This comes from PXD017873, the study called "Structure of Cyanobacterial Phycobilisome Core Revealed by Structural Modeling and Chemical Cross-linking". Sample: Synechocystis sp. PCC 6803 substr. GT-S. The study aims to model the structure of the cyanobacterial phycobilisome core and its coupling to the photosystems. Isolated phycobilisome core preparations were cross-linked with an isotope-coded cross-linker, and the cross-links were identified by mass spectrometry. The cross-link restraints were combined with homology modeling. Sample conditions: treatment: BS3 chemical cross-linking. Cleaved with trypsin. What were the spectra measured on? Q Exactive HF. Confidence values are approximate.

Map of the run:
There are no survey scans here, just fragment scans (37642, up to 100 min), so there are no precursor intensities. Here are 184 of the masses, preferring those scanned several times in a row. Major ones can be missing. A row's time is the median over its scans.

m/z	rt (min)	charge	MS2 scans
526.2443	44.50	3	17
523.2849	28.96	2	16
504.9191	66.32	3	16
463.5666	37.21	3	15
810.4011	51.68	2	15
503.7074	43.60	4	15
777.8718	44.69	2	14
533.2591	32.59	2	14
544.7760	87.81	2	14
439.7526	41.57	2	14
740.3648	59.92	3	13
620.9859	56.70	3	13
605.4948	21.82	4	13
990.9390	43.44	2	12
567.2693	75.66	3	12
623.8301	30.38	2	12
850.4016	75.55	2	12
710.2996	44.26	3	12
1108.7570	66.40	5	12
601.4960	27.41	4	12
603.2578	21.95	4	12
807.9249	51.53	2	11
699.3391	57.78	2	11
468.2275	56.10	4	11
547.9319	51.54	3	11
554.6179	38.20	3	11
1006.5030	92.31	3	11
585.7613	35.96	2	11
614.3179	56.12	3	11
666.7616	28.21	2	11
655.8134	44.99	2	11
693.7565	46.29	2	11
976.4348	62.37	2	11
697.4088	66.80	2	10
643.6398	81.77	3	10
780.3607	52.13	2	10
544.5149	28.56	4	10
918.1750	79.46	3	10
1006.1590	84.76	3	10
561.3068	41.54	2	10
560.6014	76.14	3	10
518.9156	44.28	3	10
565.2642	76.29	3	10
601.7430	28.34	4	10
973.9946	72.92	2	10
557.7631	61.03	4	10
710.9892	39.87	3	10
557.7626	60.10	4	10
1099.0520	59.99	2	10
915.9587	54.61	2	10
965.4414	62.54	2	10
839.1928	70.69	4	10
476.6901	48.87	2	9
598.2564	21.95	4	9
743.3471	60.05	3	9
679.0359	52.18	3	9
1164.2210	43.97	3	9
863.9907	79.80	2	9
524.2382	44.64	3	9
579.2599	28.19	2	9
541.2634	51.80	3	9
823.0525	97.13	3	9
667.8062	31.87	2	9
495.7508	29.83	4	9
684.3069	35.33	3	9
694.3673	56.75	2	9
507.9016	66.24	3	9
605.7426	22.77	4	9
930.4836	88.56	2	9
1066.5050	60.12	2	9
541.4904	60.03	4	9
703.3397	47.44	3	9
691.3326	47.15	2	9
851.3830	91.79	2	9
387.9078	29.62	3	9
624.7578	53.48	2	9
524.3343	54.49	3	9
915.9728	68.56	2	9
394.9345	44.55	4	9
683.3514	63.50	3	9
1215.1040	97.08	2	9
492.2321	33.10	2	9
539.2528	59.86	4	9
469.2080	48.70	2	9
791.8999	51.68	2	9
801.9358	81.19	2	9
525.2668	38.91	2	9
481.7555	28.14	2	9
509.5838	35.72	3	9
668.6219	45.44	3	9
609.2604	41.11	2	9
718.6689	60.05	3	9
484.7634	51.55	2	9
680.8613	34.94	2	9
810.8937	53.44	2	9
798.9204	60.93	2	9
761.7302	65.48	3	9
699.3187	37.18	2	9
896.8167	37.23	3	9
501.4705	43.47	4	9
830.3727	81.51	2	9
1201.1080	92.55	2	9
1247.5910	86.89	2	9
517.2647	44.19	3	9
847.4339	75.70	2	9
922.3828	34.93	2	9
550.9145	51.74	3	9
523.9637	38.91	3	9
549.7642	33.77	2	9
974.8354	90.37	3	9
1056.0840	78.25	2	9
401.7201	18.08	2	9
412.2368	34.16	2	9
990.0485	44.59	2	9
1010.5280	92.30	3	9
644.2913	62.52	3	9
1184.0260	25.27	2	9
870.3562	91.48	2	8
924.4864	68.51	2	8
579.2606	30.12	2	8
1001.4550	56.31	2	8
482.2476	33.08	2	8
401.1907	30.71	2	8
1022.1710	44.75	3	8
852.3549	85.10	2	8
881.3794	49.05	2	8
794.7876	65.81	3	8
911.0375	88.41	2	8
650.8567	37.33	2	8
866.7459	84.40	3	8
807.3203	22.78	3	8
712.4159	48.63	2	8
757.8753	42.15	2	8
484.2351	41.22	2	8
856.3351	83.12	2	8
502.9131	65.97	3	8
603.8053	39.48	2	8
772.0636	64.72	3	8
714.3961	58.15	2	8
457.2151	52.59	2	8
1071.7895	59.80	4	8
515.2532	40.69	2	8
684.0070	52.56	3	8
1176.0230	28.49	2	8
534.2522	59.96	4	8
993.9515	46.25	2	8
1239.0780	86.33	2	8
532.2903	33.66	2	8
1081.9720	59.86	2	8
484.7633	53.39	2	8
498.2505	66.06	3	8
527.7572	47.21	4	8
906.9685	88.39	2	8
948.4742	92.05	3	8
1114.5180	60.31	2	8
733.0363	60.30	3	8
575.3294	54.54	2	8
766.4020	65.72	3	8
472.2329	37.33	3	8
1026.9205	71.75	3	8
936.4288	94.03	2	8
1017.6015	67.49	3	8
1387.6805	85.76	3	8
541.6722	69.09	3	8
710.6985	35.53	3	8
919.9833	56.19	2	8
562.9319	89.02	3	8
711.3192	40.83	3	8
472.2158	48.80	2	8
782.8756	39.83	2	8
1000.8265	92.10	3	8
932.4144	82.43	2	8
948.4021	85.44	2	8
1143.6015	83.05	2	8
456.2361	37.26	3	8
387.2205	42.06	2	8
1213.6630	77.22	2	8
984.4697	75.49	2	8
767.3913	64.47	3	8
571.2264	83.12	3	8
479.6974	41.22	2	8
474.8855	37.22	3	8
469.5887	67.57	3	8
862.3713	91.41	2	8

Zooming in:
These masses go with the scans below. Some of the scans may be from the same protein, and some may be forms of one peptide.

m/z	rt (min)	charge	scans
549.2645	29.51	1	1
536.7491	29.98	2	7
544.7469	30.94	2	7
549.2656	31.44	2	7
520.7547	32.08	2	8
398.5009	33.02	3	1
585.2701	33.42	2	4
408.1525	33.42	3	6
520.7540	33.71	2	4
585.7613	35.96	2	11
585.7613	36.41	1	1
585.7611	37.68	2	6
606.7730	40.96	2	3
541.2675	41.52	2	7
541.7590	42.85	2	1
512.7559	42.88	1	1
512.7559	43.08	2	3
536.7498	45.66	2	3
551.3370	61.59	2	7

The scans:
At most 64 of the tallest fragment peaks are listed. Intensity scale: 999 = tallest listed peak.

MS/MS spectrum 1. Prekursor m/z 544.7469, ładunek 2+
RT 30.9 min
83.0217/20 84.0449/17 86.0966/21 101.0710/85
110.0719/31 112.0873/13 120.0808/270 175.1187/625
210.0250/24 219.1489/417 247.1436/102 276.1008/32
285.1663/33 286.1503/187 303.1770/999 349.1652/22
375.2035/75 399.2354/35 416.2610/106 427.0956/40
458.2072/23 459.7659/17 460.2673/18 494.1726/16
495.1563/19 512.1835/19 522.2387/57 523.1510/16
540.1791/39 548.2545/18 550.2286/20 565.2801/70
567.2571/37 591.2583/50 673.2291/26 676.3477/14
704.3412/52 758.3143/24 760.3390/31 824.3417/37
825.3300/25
Annotation:
- y1+, 175.1187
- y2+, 303.1770
- y3+, 416.2610
- y4+, 567.2571
- b2+, 247.1436
- b3+, 375.2035
- b4+, 522.2387
- b5+, 673.2291
- y2-H2O+, 285.1663
- y2-NH3+, 286.1503
- y3-NH3+, 399.2354
- y4-NH3+, 550.2286
- y6-NH3+, 825.3300
- a2+, 219.1489
- internal-QM[Oxidation], 276.1008
- internal-QM[Oxidation]C[Trioxidation], 427.0956
- internal-QM[Oxidation]C[Trioxidation]I, 540.1791
- Imm-Q-NH3, 84.0449
- Imm-L/I, 86.0966
- Imm-Q, 101.0710
- Imm-R-NH3, 112.0873
- Imm-F, 120.0808
Best hit: FVQM[Oxidation]C[Trioxidation]IQR (confidence 0.90)
Source protein: Photosystem I-associated linker protein CpcL (cpcL, P74625)

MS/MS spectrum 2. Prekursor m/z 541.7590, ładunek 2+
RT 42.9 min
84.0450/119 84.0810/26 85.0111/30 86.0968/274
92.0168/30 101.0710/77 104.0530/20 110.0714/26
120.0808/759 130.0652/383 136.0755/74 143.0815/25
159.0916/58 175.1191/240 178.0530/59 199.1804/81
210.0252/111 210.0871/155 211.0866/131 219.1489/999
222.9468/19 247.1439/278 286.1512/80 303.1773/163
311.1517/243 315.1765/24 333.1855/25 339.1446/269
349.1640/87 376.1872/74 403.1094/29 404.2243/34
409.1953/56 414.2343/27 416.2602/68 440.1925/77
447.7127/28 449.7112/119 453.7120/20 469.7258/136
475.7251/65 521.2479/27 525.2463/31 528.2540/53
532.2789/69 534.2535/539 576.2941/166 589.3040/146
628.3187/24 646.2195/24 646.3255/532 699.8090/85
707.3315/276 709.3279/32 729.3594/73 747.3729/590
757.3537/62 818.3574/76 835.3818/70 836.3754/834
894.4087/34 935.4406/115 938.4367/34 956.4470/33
Against scan 1, this peptide measures about 5.98 Da lighter. Recurring here: that scan's b2+, y1+, y2+ and y3+.
Annotation:
- y1+, 175.1191
- y2+, 303.1773
- y3+, 416.2602
- y4+, 576.2941
- y5+, 707.3315
- y6+, 836.3754
- y7+, 935.4406
- b2+, 247.1439
- b3+, 376.1872
- y2-NH3+, 286.1512
- a2+, 219.1489
- Imm-Q-NH3, 84.0450
- Imm-L/I, 86.0968
- Imm-Q, 101.0710
- Imm-M, 104.0530
- Imm-F, 120.0808
Best hit: FVQ[Deamidated]MC[Carbamidomethyl]IQR (confidence 0.99)
Source protein: Photosystem I-associated linker protein CpcL (cpcL, P74625)

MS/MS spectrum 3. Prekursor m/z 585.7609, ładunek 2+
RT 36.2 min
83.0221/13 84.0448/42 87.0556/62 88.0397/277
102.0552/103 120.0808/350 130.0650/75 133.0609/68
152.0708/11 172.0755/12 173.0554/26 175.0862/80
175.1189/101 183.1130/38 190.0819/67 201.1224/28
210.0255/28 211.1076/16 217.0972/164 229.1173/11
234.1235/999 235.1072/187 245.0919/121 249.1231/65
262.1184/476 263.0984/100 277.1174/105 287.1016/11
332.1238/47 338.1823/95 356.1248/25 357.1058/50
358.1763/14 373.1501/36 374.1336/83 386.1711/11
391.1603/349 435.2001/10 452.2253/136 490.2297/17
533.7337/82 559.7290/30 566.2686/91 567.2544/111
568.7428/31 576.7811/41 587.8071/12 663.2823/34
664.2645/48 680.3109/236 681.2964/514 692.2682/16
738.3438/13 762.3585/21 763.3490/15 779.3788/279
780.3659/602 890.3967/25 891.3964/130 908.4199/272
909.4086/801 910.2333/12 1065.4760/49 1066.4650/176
Annotation:
- y1+, 175.1189
- y2+, 338.1823
- y3+, 452.2253
- y4+, 567.2544
- y5+, 681.2964
- y6+, 780.3659
- y7+, 909.4086
- b2+, 262.1184
- b3+, 391.1603
- b4+, 490.2297
- y3-NH3+, 435.2001
- y5-NH3+, 664.2645
- y7-H2O+, 891.3964
- b2-NH3+, 245.0919
- b3-H2O+, 373.1501
- b3-NH3+, 374.1336
- a1+, 87.0556
- a2+, 234.1235
- internal-EV-CO, 201.1224
- internal-EV-H2O, 211.1076
- internal-EV, 229.1173
- internal-FE-CO, 249.1231
- internal-FE, 277.1174
- Imm-E-H2O, 84.0448
- Imm-E, 102.0552
- Imm-F, 120.0808
Best hit: NFEVNN[Deamidated]NYR (confidence 0.70); else NFEVN[Deamidated]NNYR (confidence 0.30)
Source protein: Photosystem I-associated linker protein CpcL (cpcL, P74625)

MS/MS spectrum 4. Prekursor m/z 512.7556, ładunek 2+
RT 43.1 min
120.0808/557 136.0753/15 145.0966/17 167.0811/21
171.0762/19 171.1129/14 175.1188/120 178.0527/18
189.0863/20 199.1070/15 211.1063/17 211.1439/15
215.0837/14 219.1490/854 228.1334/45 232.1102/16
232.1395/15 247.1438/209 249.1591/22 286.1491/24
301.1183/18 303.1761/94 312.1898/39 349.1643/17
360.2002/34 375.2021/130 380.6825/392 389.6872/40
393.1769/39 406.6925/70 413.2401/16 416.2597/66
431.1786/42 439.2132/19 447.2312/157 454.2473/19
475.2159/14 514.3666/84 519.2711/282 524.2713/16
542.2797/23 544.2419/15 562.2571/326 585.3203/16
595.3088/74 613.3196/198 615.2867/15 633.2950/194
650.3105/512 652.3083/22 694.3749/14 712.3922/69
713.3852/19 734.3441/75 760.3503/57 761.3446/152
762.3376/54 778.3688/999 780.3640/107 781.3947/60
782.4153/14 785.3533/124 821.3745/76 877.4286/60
Against scan 2, this peptide measures about 58.01 Da lighter. The peaks in common include that scan's b2+, y1+, y2+ and y3+. Shifted by that mass: scan 2's y6+ to 778.3688, y7+ to 877.4286.
Annotation:
- y1+, 175.1188
- y2+, 303.1761
- y3+, 416.2597
- y4+, 519.2711
- y5+, 650.3105
- y6+, 778.3688
- y6++, 389.6872
- y7+, 877.4286
- b2+, 247.1438
- b3+, 375.2021
- y2-NH3+, 286.1491
- y6-NH3+, 761.3446
- a2+, 219.1490
- internal-VQ, 228.1334
- Imm-F, 120.0808
Best hit: FVQMCIQR (confidence 0.99)
Source protein: Photosystem I-associated linker protein CpcL (cpcL, P74625)

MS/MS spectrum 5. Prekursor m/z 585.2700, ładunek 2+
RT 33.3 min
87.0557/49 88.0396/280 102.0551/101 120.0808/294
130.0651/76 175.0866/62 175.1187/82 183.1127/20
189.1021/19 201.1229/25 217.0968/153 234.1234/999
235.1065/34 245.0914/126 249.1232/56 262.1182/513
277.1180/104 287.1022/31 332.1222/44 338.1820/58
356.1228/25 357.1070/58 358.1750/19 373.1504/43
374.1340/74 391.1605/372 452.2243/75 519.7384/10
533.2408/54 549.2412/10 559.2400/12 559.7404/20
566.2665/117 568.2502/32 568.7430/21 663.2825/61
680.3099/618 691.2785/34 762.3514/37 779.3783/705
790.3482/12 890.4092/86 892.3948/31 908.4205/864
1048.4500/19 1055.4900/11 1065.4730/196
Annotation:
- y1+, 175.1187
- y2+, 338.1820
- y3+, 452.2243
- y4+, 566.2665
- y5+, 680.3099
- y6+, 779.3783
- y7+, 908.4205
- y8+, 1055.4900
- b2+, 262.1182
- b3+, 391.1605
- y4-NH3+, 549.2412
- y5-NH3+, 663.2825
- y6-NH3+, 762.3514
- y7-H2O+, 890.4092
- y8-NH3++, 519.7384
- b2-NH3+, 245.0914
- b3-H2O+, 373.1504
- b3-NH3+, 374.1340
- a1+, 87.0557
- a2+, 234.1234
- internal-FE-CO, 249.1232
- internal-FE, 277.1180
- Imm-E, 102.0551
- Imm-F, 120.0808
Best hit: NFEVNNNYR (confidence 0.99)
Source protein: Photosystem I-associated linker protein CpcL (cpcL, P74625)

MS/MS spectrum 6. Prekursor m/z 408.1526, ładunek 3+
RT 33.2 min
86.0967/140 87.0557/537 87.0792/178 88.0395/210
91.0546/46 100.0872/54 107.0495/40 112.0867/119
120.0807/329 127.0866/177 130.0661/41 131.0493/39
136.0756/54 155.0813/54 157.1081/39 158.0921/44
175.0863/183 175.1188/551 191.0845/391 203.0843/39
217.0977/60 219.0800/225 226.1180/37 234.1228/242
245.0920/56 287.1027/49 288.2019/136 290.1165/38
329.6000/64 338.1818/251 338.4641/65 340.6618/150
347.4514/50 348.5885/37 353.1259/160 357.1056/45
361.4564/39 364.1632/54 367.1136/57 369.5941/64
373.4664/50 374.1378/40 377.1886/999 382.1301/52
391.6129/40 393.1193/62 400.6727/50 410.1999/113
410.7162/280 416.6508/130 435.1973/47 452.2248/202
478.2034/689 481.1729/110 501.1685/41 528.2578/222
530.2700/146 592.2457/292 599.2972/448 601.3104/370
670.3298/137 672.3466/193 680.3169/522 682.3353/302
Compared with scan 5, this peptide measures about 52.91 Da heavier. Shared peaks include that scan's y1+, y2+, y3+ and y5+.
Annotation:
- y1+, 175.1188
- y2+, 338.1818
- y3+, 452.2248
- y5+, 680.3169
- y5++, 340.6618
- y7++, 481.1729
- y1-H2O+, 157.1081
- y1-NH3+, 158.0921
- y3-NH3+, 435.1973
- b2-NH3+, 245.0920
- a1+, 87.0557
- a2+, 234.1228
- Imm-R-NH3, 112.0867
- Imm-F, 120.0807
- Imm-Y, 136.0756
Best hit: NFEVNNNYR with an iron(III) ion in place of three protons (+52.911 Da); the site is not settled (confidence 0.90)
Source protein: Photosystem I-associated linker protein CpcL (cpcL, P74625)

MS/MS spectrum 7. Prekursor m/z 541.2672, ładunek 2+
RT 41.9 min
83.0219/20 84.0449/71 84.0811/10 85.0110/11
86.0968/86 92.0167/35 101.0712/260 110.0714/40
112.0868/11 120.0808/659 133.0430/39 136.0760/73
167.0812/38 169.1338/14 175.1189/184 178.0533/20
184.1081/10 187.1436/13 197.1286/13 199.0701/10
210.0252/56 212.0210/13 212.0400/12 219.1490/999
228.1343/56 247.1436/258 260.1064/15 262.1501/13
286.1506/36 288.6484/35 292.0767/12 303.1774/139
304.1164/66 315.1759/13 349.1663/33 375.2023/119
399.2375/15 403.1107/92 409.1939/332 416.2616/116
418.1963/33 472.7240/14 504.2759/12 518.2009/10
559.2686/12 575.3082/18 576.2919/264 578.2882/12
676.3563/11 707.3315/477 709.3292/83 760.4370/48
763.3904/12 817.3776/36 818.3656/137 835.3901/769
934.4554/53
Relative to scan 4, this peptide measures about 57.02 Da heavier. Recurring here: scan 4's b2+, b3+, y1+, y2+ and y3+. Moved by the same mass, divided by the ion's charge: scan 4's y4+ to 576.2919, y5+ to 707.3315, y6+ to 835.3901, y6++ to 418.1963, y7+ to 934.4554.
Annotation:
- y1+, 175.1189
- y2+, 303.1774
- y3+, 416.2616
- y4+, 576.2919
- y4++, 288.6484
- y5+, 707.3315
- y6+, 835.3901
- y6++, 418.1963
- y7+, 934.4554
- b2+, 247.1436
- b3+, 375.2023
- y2-NH3+, 286.1506
- y3-NH3+, 399.2375
- y4-NH3+, 559.2686
- y6-NH3+, 818.3656
- a2+, 219.1490
- internal-VQ, 228.1343
- internal-QM, 260.1064
- internal-MC[Carbamidomethyl], 292.0767
- Imm-Q-NH3, 84.0449
- Imm-L/I, 86.0968
- Imm-Q, 101.0712
- Imm-R-NH3, 112.0868
- Imm-F, 120.0808
- Imm-C(cam), 133.0430
Best hit: FVQMC[Carbamidomethyl]IQR (confidence 0.99)
Source protein: Photosystem I-associated linker protein CpcL (cpcL, P74625)

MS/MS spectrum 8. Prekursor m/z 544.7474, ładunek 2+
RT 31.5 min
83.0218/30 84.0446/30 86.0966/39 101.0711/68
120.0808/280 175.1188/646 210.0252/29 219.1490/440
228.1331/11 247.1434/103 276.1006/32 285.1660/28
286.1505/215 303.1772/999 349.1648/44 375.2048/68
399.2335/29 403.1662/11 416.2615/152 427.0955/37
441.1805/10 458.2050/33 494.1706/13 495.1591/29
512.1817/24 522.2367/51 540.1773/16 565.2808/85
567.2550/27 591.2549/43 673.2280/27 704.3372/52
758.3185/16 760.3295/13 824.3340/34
Same precursor as scan 1. Recurring here: scan 1's b2+, b3+, b4+, b5+, y1+, y2+, y3+ and y4+.
Annotation:
- y1+, 175.1188
- y2+, 303.1772
- y3+, 416.2615
- y4+, 567.2550
- b2+, 247.1434
- b3+, 375.2048
- b4+, 522.2367
- b5+, 673.2280
- y2-H2O+, 285.1660
- y2-NH3+, 286.1505
- y3-NH3+, 399.2335
- a2+, 219.1490
- internal-VQ, 228.1331
- internal-QM[Oxidation], 276.1006
- internal-QM[Oxidation]C[Trioxidation], 427.0955
- internal-QM[Oxidation]C[Trioxidation]I, 540.1773
- Imm-Q-NH3, 84.0446
- Imm-L/I, 86.0966
- Imm-Q, 101.0711
- Imm-F, 120.0808
Best hit: FVQM[Oxidation]C[Trioxidation]IQR (confidence 0.90)
Source protein: Photosystem I-associated linker protein CpcL (cpcL, P74625)

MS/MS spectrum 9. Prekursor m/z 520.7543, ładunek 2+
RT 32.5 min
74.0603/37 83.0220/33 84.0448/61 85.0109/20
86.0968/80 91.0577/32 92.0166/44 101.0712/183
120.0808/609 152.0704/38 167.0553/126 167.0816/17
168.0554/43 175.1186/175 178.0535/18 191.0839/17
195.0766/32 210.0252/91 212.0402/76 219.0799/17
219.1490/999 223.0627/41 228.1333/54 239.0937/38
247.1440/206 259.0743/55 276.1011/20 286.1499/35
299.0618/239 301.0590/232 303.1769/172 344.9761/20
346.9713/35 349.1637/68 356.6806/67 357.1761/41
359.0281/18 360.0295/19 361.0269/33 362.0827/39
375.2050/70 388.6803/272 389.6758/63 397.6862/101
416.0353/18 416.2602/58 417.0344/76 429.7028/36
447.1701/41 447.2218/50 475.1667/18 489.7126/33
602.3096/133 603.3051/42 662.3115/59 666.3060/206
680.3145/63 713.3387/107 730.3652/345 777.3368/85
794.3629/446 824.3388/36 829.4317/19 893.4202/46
Compared with scan 4, this peptide measures about 16.00 Da heavier. Shared peaks include that scan's b2+, b3+, y1+, y2+ and y3+. Moved by the same mass, divided by the ion's charge: scan 4's y5+ to 666.3060, y6+ to 794.3629, y6++ to 397.6862.
Annotation:
- y1+, 175.1186
- y2+, 303.1769
- y3+, 416.2602
- y5+, 666.3060
- y6+, 794.3629
- y6++, 397.6862
- y7++, 447.2218
- b2+, 247.1440
- b3+, 375.2050
- y2-NH3+, 286.1499
- y5-CH4SO+, 602.3096
- y6-CH4SO+, 730.3652
- y6-NH3+, 777.3368
- y7-CH4SO+, 829.4317
- a2+, 219.1490
- internal-VQ, 228.1333
- internal-QM[Oxidation], 276.1011
- Imm-Q-NH3, 84.0448
- Imm-L/I, 86.0968
- Imm-Q, 101.0712
- Imm-F, 120.0808
Best hit: FVQM[Oxidation]CIQR (confidence 0.99)
Source protein: Photosystem I-associated linker protein CpcL (cpcL, P74625)

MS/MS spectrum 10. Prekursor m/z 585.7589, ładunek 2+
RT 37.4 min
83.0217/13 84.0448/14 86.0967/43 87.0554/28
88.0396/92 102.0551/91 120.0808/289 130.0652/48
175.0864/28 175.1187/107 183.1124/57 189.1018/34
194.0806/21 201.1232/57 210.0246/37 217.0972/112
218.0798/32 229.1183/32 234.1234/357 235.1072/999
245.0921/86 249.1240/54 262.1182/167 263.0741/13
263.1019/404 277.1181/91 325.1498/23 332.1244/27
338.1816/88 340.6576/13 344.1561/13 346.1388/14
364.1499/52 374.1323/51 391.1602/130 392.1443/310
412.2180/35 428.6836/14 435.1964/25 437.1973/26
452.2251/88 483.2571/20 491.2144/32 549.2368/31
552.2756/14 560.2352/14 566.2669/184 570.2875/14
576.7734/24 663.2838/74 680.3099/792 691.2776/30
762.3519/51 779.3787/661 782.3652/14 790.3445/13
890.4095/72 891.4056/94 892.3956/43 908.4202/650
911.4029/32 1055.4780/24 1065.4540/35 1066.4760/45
Compared with scan 5, this peptide measures about 0.98 Da heavier. The peaks in common include that scan's y1+, y2+, y3+, y4+, y5+, y6+ and y7+. Moved by the same mass: scan 5's b2+ to 263.1019, b3+ to 392.1443.
Annotation:
- y1+, 175.1187
- y2+, 338.1816
- y3+, 452.2251
- y4+, 566.2669
- y5+, 680.3099
- y5++, 340.6576
- y6+, 779.3787
- y7+, 908.4202
- b2+, 263.1019
- b3+, 392.1443
- b4+, 491.2144
- y3-NH3+, 435.1964
- y4-NH3+, 549.2368
- y5-NH3+, 663.2838
- y6-NH3+, 762.3519
- y7-H2O+, 890.4095
- b2-H2O+, 245.0921
- b3-H2O+, 374.1323
- a1+, 88.0396
- a2+, 235.1072
- a3+, 364.1499
- internal-EV-CO, 201.1232
- internal-EV, 229.1183
- internal-FE-CO, 249.1240
- internal-FE, 277.1181
- Imm-E-H2O, 84.0448
- Imm-N, 87.0554
- Imm-E, 102.0551
- Imm-F, 120.0808
Best hit: N[Deamidated]FEVNNNYR (confidence 0.90)
Source protein: Photosystem I-associated linker protein CpcL (cpcL, P74625)

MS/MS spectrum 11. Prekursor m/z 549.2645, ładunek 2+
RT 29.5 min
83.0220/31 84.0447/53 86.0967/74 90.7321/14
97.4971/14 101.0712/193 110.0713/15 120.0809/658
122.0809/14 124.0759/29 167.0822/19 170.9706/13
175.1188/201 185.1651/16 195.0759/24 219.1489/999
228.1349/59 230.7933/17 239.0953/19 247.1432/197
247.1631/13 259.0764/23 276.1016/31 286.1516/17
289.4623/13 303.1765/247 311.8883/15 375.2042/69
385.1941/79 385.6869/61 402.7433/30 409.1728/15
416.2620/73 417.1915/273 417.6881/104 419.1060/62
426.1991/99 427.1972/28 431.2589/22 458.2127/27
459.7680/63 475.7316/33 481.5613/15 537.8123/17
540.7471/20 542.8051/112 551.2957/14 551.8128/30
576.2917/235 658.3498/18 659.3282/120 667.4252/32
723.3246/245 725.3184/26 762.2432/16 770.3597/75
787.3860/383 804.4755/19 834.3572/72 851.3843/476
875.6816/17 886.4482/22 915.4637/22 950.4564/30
Relative to scan 9, this peptide measures about 57.02 Da heavier. Shared peaks include scan 9's b2+, b3+, y1+, y2+ and y3+. Moved by the same mass, divided by the ion's charge: that scan's y5+ to 723.3246, y6+ to 851.3843, y6++ to 426.1991, y7++ to 475.7316.
Annotation:
- y1+, 175.1188
- y2+, 303.1765
- y3+, 416.2620
- y4+, 576.2917
- y5+, 723.3246
- y6+, 851.3843
- y6++, 426.1991
- y7+, 950.4564
- y7++, 475.7316
- b2+, 247.1432
- b3+, 375.2042
- y2-NH3+, 286.1516
- y5-CH4SO+, 659.3282
- y6-CH4SO+, 787.3860
- y6-NH3+, 834.3572
- y6-NH3++, 417.6881
- a2+, 219.1489
- parent-NH3++, 540.7471
- internal-VQ, 228.1349
- internal-QM[Oxidation], 276.1016
- Imm-Q-NH3, 84.0447
- Imm-L/I, 86.0967
- Imm-Q, 101.0712
- Imm-F, 120.0809
Best hit: FVQM[Oxidation]C[Carbamidomethyl]IQR (confidence 0.99)
Source protein: Photosystem I-associated linker protein CpcL (cpcL, P74625)

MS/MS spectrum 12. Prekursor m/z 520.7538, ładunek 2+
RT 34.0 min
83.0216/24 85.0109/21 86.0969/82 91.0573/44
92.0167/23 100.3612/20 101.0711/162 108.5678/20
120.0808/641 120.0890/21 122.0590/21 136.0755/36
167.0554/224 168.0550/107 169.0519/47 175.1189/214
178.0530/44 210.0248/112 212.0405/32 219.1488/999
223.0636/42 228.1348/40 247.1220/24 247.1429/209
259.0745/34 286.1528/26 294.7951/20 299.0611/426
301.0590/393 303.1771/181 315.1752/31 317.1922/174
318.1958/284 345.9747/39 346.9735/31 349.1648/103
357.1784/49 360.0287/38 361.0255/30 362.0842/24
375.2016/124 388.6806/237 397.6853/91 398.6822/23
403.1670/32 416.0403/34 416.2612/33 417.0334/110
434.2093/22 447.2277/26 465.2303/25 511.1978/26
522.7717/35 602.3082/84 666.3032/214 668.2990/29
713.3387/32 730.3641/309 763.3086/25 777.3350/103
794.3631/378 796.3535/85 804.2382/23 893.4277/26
The same precursor as scan 9. The peaks in common include that scan's b2+, b3+, y1+, y2+, y3+, y5+, y6+ and y6++.
Annotation:
- y1+, 175.1189
- y2+, 303.1771
- y3+, 416.2612
- y5+, 666.3032
- y6+, 794.3631
- y6++, 397.6853
- y7+, 893.4277
- b2+, 247.1429
- b3+, 375.2016
- y2-NH3+, 286.1528
- y5-CH4SO+, 602.3082
- y6-CH4SO+, 730.3641
- y6-NH3+, 777.3350
- a2+, 219.1488
- internal-VQ, 228.1348
- Imm-L/I, 86.0969
- Imm-Q, 101.0711
- Imm-F, 120.0808
Best hit: FVQM[Oxidation]CIQR (confidence 0.99)
Source protein: Photosystem I-associated linker protein CpcL (cpcL, P74625)

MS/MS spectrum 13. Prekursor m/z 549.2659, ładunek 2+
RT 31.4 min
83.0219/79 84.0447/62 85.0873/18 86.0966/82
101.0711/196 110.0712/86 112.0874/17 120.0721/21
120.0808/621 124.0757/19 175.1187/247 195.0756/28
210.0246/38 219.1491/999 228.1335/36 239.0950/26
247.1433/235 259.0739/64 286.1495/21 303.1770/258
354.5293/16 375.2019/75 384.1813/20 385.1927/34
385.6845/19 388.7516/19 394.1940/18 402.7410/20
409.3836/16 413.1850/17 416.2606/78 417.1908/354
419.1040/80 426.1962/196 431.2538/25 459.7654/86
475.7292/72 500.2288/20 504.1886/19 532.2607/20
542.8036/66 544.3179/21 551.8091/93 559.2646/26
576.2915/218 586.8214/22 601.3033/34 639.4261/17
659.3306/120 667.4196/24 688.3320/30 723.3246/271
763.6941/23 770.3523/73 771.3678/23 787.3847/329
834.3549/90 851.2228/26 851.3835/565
The same precursor as scan 11, but 2 min later. The peaks in common include scan 11's y1+, y2+, y3+, y4+, y5+, y6+, y6++ and y7++.
Annotation:
- y1+, 175.1187
- y2+, 303.1770
- y3+, 416.2606
- y4+, 576.2915
- y5+, 723.3246
- y6+, 851.3835
- y6++, 426.1962
- y7++, 475.7292
- b2+, 247.1433
- b3+, 375.2019
- y2-NH3+, 286.1495
- y4-NH3+, 559.2646
- y5-CH4SO+, 659.3306
- y6-CH4SO+, 787.3847
- y6-NH3+, 834.3549
- y6-CH4SO++, 394.1940
- a2+, 219.1491
- internal-VQ, 228.1335
- Imm-Q-NH3, 84.0447
- Imm-L/I, 86.0966
- Imm-Q, 101.0711
- Imm-R-NH3, 112.0874
- Imm-F, 120.0808
Best hit: FVQM[Oxidation]C[Carbamidomethyl]IQR (confidence 0.99)
Source protein: Photosystem I-associated linker protein CpcL (cpcL, P74625)

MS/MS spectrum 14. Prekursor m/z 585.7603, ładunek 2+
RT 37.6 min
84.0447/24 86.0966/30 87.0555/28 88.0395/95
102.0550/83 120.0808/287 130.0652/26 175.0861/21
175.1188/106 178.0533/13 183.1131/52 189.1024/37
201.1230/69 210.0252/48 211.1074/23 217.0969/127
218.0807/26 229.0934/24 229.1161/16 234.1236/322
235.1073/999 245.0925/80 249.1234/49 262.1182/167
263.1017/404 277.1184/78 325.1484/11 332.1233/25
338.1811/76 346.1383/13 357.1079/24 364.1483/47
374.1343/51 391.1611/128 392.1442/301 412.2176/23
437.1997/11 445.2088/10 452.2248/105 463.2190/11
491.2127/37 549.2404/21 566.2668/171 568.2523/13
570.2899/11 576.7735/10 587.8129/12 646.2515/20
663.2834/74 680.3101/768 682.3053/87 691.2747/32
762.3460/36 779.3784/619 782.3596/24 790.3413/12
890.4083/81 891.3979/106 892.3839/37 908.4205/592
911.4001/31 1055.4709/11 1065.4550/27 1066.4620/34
Same precursor as scan 10 and at about the same time. The peaks in common include that scan's b4+, y1+, y2+, y3+, y4+, y5+, y6+ and y7+.
Annotation:
- y1+, 175.1188
- y2+, 338.1811
- y3+, 452.2248
- y4+, 566.2668
- y5+, 680.3101
- y6+, 779.3784
- y7+, 908.4205
- b2+, 263.1017
- b3+, 392.1442
- b4+, 491.2127
- y4-NH3+, 549.2404
- y5-NH3+, 663.2834
- y6-NH3+, 762.3460
- y7-H2O+, 890.4083
- y7-NH3+, 891.3979
- b2-H2O+, 245.0925
- b3-H2O+, 374.1343
- a1+, 88.0395
- a2+, 235.1073
- a3+, 364.1483
- a4+, 463.2190
- internal-EV-CO, 201.1230
- internal-EV-H2O, 211.1074
- internal-NN, 229.0934
- internal-EV, 229.1161
- internal-FE-CO, 249.1234
- internal-FE, 277.1184
- Imm-E-H2O, 84.0447
- Imm-N, 87.0555
- Imm-E, 102.0550
- Imm-F, 120.0808
Best hit: N[Deamidated]FEVNNNYR (confidence 0.99)
Source protein: Photosystem I-associated linker protein CpcL (cpcL, P74625)

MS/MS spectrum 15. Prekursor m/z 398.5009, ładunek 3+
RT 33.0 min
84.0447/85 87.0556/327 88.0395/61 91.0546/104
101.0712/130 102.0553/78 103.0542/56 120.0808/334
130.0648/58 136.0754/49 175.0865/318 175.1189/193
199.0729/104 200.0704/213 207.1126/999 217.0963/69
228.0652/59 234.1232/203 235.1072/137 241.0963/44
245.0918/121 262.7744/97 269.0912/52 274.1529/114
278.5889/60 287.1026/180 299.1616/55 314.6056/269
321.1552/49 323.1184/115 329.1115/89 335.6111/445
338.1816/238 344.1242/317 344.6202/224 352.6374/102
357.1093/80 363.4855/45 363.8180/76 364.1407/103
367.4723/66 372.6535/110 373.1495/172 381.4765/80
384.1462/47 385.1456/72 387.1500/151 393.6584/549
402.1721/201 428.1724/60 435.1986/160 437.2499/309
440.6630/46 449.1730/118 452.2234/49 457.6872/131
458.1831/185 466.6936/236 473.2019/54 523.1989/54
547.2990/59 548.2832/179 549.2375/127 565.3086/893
Annotation: nothing assigned
Best hit: not identified

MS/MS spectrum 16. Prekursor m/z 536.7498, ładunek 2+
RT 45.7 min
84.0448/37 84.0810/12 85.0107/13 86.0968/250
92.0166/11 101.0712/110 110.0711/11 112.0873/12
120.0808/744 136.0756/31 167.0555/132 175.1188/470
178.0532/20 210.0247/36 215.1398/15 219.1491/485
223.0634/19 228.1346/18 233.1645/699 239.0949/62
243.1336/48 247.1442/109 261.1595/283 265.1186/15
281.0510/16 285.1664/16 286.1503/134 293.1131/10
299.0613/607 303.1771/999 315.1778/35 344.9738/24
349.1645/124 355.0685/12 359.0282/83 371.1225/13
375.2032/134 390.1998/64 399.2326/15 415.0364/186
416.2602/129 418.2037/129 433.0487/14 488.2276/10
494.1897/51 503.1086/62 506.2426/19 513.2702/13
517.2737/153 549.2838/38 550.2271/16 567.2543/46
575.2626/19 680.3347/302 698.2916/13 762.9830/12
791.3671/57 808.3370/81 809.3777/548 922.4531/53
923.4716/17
Compared with scan 7, the neutral mass is about 9.03 Da lighter. Shared peaks include that scan's b2+, b3+, y1+, y2+ and y3+. Moved by the same mass: that scan's y4+ to 567.2543, y5+ to 698.2916.
Annotation:
- y1+, 175.1188
- y2+, 303.1771
- y3+, 416.2602
- y4+, 567.2543
- y5+, 698.2916
- b2+, 247.1442
- b3+, 375.2032
- b4+, 506.2426
- y2-H2O+, 285.1664
- y2-NH3+, 286.1503
- y3-NH3+, 399.2326
- y4-NH3+, 550.2271
- b4-H2O+, 488.2276
- a2+, 219.1491
- internal-VQ, 228.1346
- Imm-Q-NH3, 84.0448
- Imm-L/I, 86.0968
- Imm-Q, 101.0712
- Imm-R-NH3, 112.0873
- Imm-F, 120.0808
Best hit: FVQMC[Trioxidation]IQR (confidence 0.90)
Source protein: Photosystem I-associated linker protein CpcL (cpcL, P74625)

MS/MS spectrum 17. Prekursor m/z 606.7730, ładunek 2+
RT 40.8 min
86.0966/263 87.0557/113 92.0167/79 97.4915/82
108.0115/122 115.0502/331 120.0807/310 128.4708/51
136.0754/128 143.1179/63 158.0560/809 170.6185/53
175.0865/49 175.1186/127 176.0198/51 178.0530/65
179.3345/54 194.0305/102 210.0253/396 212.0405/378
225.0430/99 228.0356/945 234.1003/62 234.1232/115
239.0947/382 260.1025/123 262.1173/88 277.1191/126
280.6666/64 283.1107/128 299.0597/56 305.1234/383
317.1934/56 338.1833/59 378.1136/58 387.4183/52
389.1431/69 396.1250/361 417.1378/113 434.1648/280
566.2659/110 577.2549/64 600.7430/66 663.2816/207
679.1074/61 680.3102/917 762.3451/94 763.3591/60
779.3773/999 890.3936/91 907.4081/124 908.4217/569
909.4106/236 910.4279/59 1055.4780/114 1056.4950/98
Against scan 5, the neutral mass is about 43.01 Da heavier. Shared peaks include that scan's y1+, y2+, y4+, y5+, y6+, y7+ and y8+. Shifted by that mass: that scan's b2+ to 305.1234, b3+ to 434.1648.
Annotation:
- y1+, 175.1186
- y2+, 338.1833
- y4+, 566.2659
- y5+, 680.3102
- y6+, 779.3773
- y7+, 908.4217
- y8+, 1055.4780
- b1+, 158.0560
- b2+, 305.1234
- b3+, 434.1648
- y5-NH3+, 663.2816
- y6-NH3+, 762.3451
- b3-NH3+, 417.1378
- internal-FE, 277.1191
- Imm-N, 87.0557
- Imm-F, 120.0807
- Imm-Y, 136.0754
Best hit: [Carbamyl]-NFEVNNNYR (confidence 0.85)
Source protein: Photosystem I-associated linker protein CpcL (cpcL, P74625)

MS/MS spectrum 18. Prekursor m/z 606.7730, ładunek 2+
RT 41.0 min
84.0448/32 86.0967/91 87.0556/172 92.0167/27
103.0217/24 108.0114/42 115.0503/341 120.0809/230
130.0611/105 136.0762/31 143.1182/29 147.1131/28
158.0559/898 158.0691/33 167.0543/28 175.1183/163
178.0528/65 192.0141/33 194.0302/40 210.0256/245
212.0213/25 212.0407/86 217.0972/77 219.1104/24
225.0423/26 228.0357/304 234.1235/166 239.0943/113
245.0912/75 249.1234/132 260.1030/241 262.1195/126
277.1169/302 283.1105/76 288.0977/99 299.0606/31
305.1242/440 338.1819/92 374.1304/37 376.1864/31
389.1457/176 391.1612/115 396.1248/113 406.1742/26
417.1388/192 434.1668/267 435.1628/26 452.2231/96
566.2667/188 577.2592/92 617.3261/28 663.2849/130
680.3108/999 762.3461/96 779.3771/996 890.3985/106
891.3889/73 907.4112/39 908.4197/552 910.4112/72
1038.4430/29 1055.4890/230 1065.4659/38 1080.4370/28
The same precursor as scan 17 and at about the same time. Shared peaks include scan 17's b3+, y1+, y2+, y4+, y5+, y6+, y7+ and y8+.
Annotation:
- y1+, 175.1183
- y2+, 338.1819
- y3+, 452.2231
- y4+, 566.2667
- y5+, 680.3108
- y6+, 779.3771
- y7+, 908.4197
- y8+, 1055.4890
- b1+, 158.0559
- b2+, 305.1242
- b3+, 434.1668
- y5-NH3+, 663.2849
- y6-NH3+, 762.3461
- y7-NH3+, 891.3889
- b2-NH3+, 288.0977
- b3-NH3+, 417.1388
- a1+, 130.0611
- a3+, 406.1742
- internal-FE-CO, 249.1234
- internal-FE, 277.1169
- internal-FEV, 376.1864
- Imm-E-H2O, 84.0448
- Imm-N, 87.0556
- Imm-F, 120.0809
- Imm-Y, 136.0762
Best hit: [Carbamyl]-NFEVNNNYR (confidence 0.80)
Source protein: Photosystem I-associated linker protein CpcL (cpcL, P74625), if the peptide is right

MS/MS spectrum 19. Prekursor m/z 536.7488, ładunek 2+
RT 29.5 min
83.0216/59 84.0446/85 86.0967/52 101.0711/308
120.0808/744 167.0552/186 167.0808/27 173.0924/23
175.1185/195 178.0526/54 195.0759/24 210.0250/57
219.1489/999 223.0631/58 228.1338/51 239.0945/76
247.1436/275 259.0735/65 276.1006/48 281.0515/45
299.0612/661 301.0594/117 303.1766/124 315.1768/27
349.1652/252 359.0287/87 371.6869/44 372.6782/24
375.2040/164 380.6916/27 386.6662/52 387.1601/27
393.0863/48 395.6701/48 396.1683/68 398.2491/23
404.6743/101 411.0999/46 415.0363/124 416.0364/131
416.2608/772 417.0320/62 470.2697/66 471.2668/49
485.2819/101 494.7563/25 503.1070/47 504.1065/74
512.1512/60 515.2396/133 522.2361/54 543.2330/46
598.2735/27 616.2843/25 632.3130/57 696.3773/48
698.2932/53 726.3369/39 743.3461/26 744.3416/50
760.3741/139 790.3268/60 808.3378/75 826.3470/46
Same precursor as scan 16, but 16 min earlier. Shared peaks include that scan's b2+, b3+, y1+, y2+, y3+ and y5+.
Annotation:
- y1+, 175.1185
- y2+, 303.1766
- y3+, 416.2608
- y5+, 698.2932
- y6+, 826.3470
- b2+, 247.1436
- b3+, 375.2040
- y3-H2O+, 398.2491
- a2+, 219.1489
- internal-VQ, 228.1338
- internal-QMC[Trioxidation], 411.0999
- Imm-Q-NH3, 84.0446
- Imm-L/I, 86.0967
- Imm-Q, 101.0711
- Imm-F, 120.0808
Best hit: FVQMC[Trioxidation]IQR (confidence 0.85)
Source protein: Photosystem I-associated linker protein CpcL (cpcL, P74625)

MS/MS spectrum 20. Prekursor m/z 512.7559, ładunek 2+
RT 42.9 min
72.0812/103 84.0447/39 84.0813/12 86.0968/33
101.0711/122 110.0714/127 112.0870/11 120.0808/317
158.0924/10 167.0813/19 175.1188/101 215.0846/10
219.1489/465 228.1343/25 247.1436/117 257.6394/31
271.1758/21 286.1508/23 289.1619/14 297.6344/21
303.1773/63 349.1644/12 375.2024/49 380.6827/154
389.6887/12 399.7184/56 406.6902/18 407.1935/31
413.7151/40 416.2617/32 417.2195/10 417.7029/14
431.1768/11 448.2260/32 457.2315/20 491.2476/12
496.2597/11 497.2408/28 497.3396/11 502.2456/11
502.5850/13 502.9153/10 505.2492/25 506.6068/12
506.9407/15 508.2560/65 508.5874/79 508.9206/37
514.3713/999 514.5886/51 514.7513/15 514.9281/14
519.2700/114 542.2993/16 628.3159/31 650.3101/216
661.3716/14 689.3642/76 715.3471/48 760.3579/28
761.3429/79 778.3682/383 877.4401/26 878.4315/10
The same precursor as scan 4 and at about the same time. Shared peaks include scan 4's y1+, y2+, y3+, y4+, y5+, y6+, y6++ and y7+.
Annotation:
- y1+, 175.1188
- y2+, 303.1773
- y3+, 416.2617
- y4+, 519.2700
- y5+, 650.3101
- y6+, 778.3682
- y6++, 389.6887
- y7+, 877.4401
- b2+, 247.1436
- b3+, 375.2024
- y1-NH3+, 158.0924
- y2-NH3+, 286.1508
- y4-NH3+, 502.2456
- y6-NH3+, 761.3429
- a2+, 219.1489
- internal-VQ, 228.1343
- Imm-V, 72.0812
- Imm-Q-NH3, 84.0447
- Imm-L/I, 86.0968
- Imm-Q, 101.0711
- Imm-R-NH3, 112.0870
- Imm-F, 120.0808
Best hit: FVQMCIQR (confidence 0.99)
Source protein: Photosystem I-associated linker protein CpcL (cpcL, P74625)

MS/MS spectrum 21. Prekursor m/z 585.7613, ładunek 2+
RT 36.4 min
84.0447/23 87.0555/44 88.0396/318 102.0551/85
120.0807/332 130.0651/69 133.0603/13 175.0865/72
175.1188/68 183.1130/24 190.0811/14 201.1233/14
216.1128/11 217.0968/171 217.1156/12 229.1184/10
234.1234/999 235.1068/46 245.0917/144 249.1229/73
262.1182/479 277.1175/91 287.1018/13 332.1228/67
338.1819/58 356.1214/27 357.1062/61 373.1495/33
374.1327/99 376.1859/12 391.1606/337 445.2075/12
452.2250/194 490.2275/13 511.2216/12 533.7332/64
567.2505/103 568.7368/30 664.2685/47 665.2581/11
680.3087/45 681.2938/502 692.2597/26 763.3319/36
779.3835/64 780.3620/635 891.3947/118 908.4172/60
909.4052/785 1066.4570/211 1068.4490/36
Same precursor as scan 14. A modification may sit on another residue here, which would move the fragments between the two sites. The peaks in common include scan 14's y1+, y2+ and y3+.
Annotation:
- y1+, 175.1188
- y2+, 338.1819
- y3+, 452.2250
- y4+, 567.2505
- y5+, 681.2938
- y6+, 780.3620
- y7+, 909.4052
- b2+, 262.1182
- b3+, 391.1606
- b4+, 490.2275
- y5-NH3+, 664.2685
- y6-NH3+, 763.3319
- y7-H2O+, 891.3947
- b2-NH3+, 245.0917
- b3-H2O+, 373.1495
- b3-NH3+, 374.1327
- a1+, 87.0555
- a2+, 234.1234
- internal-EV-CO, 201.1233
- internal-EV, 229.1184
- internal-FE-CO, 249.1229
- internal-FE, 277.1175
- internal-FEV, 376.1859
- Imm-E-H2O, 84.0447
- Imm-E, 102.0551
- Imm-F, 120.0807
Best hit: NFEVNN[Deamidated]NYR (confidence 0.98)
Source protein: Photosystem I-associated linker protein CpcL (cpcL, P74625)

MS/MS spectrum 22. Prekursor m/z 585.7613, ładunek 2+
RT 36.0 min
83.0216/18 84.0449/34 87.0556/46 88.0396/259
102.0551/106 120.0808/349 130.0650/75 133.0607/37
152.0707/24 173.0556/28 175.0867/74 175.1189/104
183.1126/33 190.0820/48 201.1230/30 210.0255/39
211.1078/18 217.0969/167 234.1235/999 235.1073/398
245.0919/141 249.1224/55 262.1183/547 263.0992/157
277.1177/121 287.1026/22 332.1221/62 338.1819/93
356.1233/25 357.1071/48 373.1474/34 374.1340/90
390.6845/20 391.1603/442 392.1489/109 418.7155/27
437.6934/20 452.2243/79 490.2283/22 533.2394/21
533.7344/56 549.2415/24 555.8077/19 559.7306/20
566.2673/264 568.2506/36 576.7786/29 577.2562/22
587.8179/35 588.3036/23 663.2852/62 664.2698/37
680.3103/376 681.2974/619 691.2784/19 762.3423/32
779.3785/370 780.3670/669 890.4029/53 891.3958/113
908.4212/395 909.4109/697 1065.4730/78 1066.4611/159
The same precursor as scan 21 and at about the same time. A modification may sit on another residue here, which would move the fragments between the two sites. Recurring here: scan 21's b3+, b4+, y1+, y2+, y3+, y5+, y6+ and y7+.
Annotation:
- y1+, 175.1189
- y2+, 338.1819
- y3+, 452.2243
- y4+, 566.2673
- y5+, 681.2974
- y6+, 780.3670
- y6++, 390.6845
- y7+, 909.4109
- b2+, 262.1183
- b3+, 391.1603
- b4+, 490.2283
- y4-NH3+, 549.2415
- y5-NH3+, 664.2698
- y7-H2O+, 891.3958
- b2-NH3+, 245.0919
- b3-H2O+, 373.1474
- b3-NH3+, 374.1340
- a1+, 87.0556
- a2+, 234.1235
- internal-FE-CO, 249.1224
- internal-FE, 277.1177
- Imm-E-H2O, 84.0449
- Imm-E, 102.0551
- Imm-F, 120.0808
Best hit: NFEVN[Deamidated]NNYR (confidence 0.98)
Source protein: Photosystem I-associated linker protein CpcL (cpcL, P74625)

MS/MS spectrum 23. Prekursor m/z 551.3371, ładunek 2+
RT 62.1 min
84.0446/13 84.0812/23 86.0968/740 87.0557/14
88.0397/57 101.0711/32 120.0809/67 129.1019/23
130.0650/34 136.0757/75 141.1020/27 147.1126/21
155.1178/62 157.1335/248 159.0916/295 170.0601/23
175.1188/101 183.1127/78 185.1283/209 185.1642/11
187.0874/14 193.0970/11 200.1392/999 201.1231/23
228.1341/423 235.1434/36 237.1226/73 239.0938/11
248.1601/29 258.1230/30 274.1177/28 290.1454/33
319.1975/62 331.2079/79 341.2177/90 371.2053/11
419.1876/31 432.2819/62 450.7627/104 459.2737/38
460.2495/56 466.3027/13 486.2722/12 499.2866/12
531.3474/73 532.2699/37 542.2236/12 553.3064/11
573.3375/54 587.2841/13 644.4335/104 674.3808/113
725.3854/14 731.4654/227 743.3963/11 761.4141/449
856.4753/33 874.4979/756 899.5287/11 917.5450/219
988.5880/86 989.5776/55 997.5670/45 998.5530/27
Annotation:
- y1+, 147.1126
- y2+, 248.1601
- y3+, 319.1975
- y4+, 432.2819
- y5+, 531.3474
- y6+, 644.4335
- y7+, 731.4654
- y8+, 917.5450
- y8++, 459.2737
- y9+, 988.5880
- b2+, 185.1283
- b3+, 371.2053
- y1-H2O+, 129.1019
- y8-H2O+, 899.5287
- y8-NH3++, 450.7627
- a2+, 157.1335
- internal-WSIV, 486.2722
- Imm-K-NH3, 84.0812
- Imm-L/I, 86.0968
- Imm-W, 159.0916
Best hit: IAWSIVIATK (confidence 0.99)
Source protein: Photosystem I-associated linker protein CpcL (cpcL, P74625)
Probably mixed in: NILSTLEGVR [z=2] - y1+ 175.1188, b2+ 228.1341, y3+ 331.2079, b3+ 341.2177, y4+ 460.2495, y5+ 573.3375, y6+ 674.3808, y7+ 761.4141, y8+ 874.4979

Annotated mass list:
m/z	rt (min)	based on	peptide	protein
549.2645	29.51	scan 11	FVQM[Oxidation]C[Carbamidomethyl]IQR	cpcL
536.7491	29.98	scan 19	FVQMC[Trioxidation]IQR	cpcL
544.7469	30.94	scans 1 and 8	FVQM[Oxidation]C[Trioxidation]IQR	cpcL
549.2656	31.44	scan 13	FVQM[Oxidation]C[Carbamidomethyl]IQR	cpcL
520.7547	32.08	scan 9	FVQM[Oxidation]CIQR	cpcL
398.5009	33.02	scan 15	unknown	-
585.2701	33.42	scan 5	NFEVNNNYR	cpcL
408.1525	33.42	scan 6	NFEVNNNYR plus an iron(III) ion in place of three protons (+52.911 Da), site not determined	cpcL
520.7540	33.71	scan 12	FVQM[Oxidation]CIQR	cpcL
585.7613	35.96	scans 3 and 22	NFEVN[Deamidated]NNYR	cpcL
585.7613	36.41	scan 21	NFEVNN[Deamidated]NYR	cpcL
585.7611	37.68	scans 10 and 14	N[Deamidated]FEVNNNYR	cpcL
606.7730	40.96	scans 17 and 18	[Carbamyl]-NFEVNNNYR	cpcL
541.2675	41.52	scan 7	FVQMC[Carbamidomethyl]IQR	cpcL
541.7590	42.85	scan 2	FVQ[Deamidated]MC[Carbamidomethyl]IQR	cpcL
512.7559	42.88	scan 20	FVQMCIQR	cpcL
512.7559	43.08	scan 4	FVQMCIQR	cpcL
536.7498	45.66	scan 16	FVQMC[Trioxidation]IQR	cpcL
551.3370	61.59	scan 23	IAWSIVIATK	cpcL

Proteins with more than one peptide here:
- Scans 1, 2, 3, 4, 5, 6, 7, 8, 9, 10, 11, 12, 13, 14, 16, 17, 19, 20, 21, 22 and 23: 3 peptides of Photosystem I-associated linker protein CpcL (cpcL, P74625). These scans cover residues 96-112 and 125-134 of its 249 residues. Scan 18 may belong here too.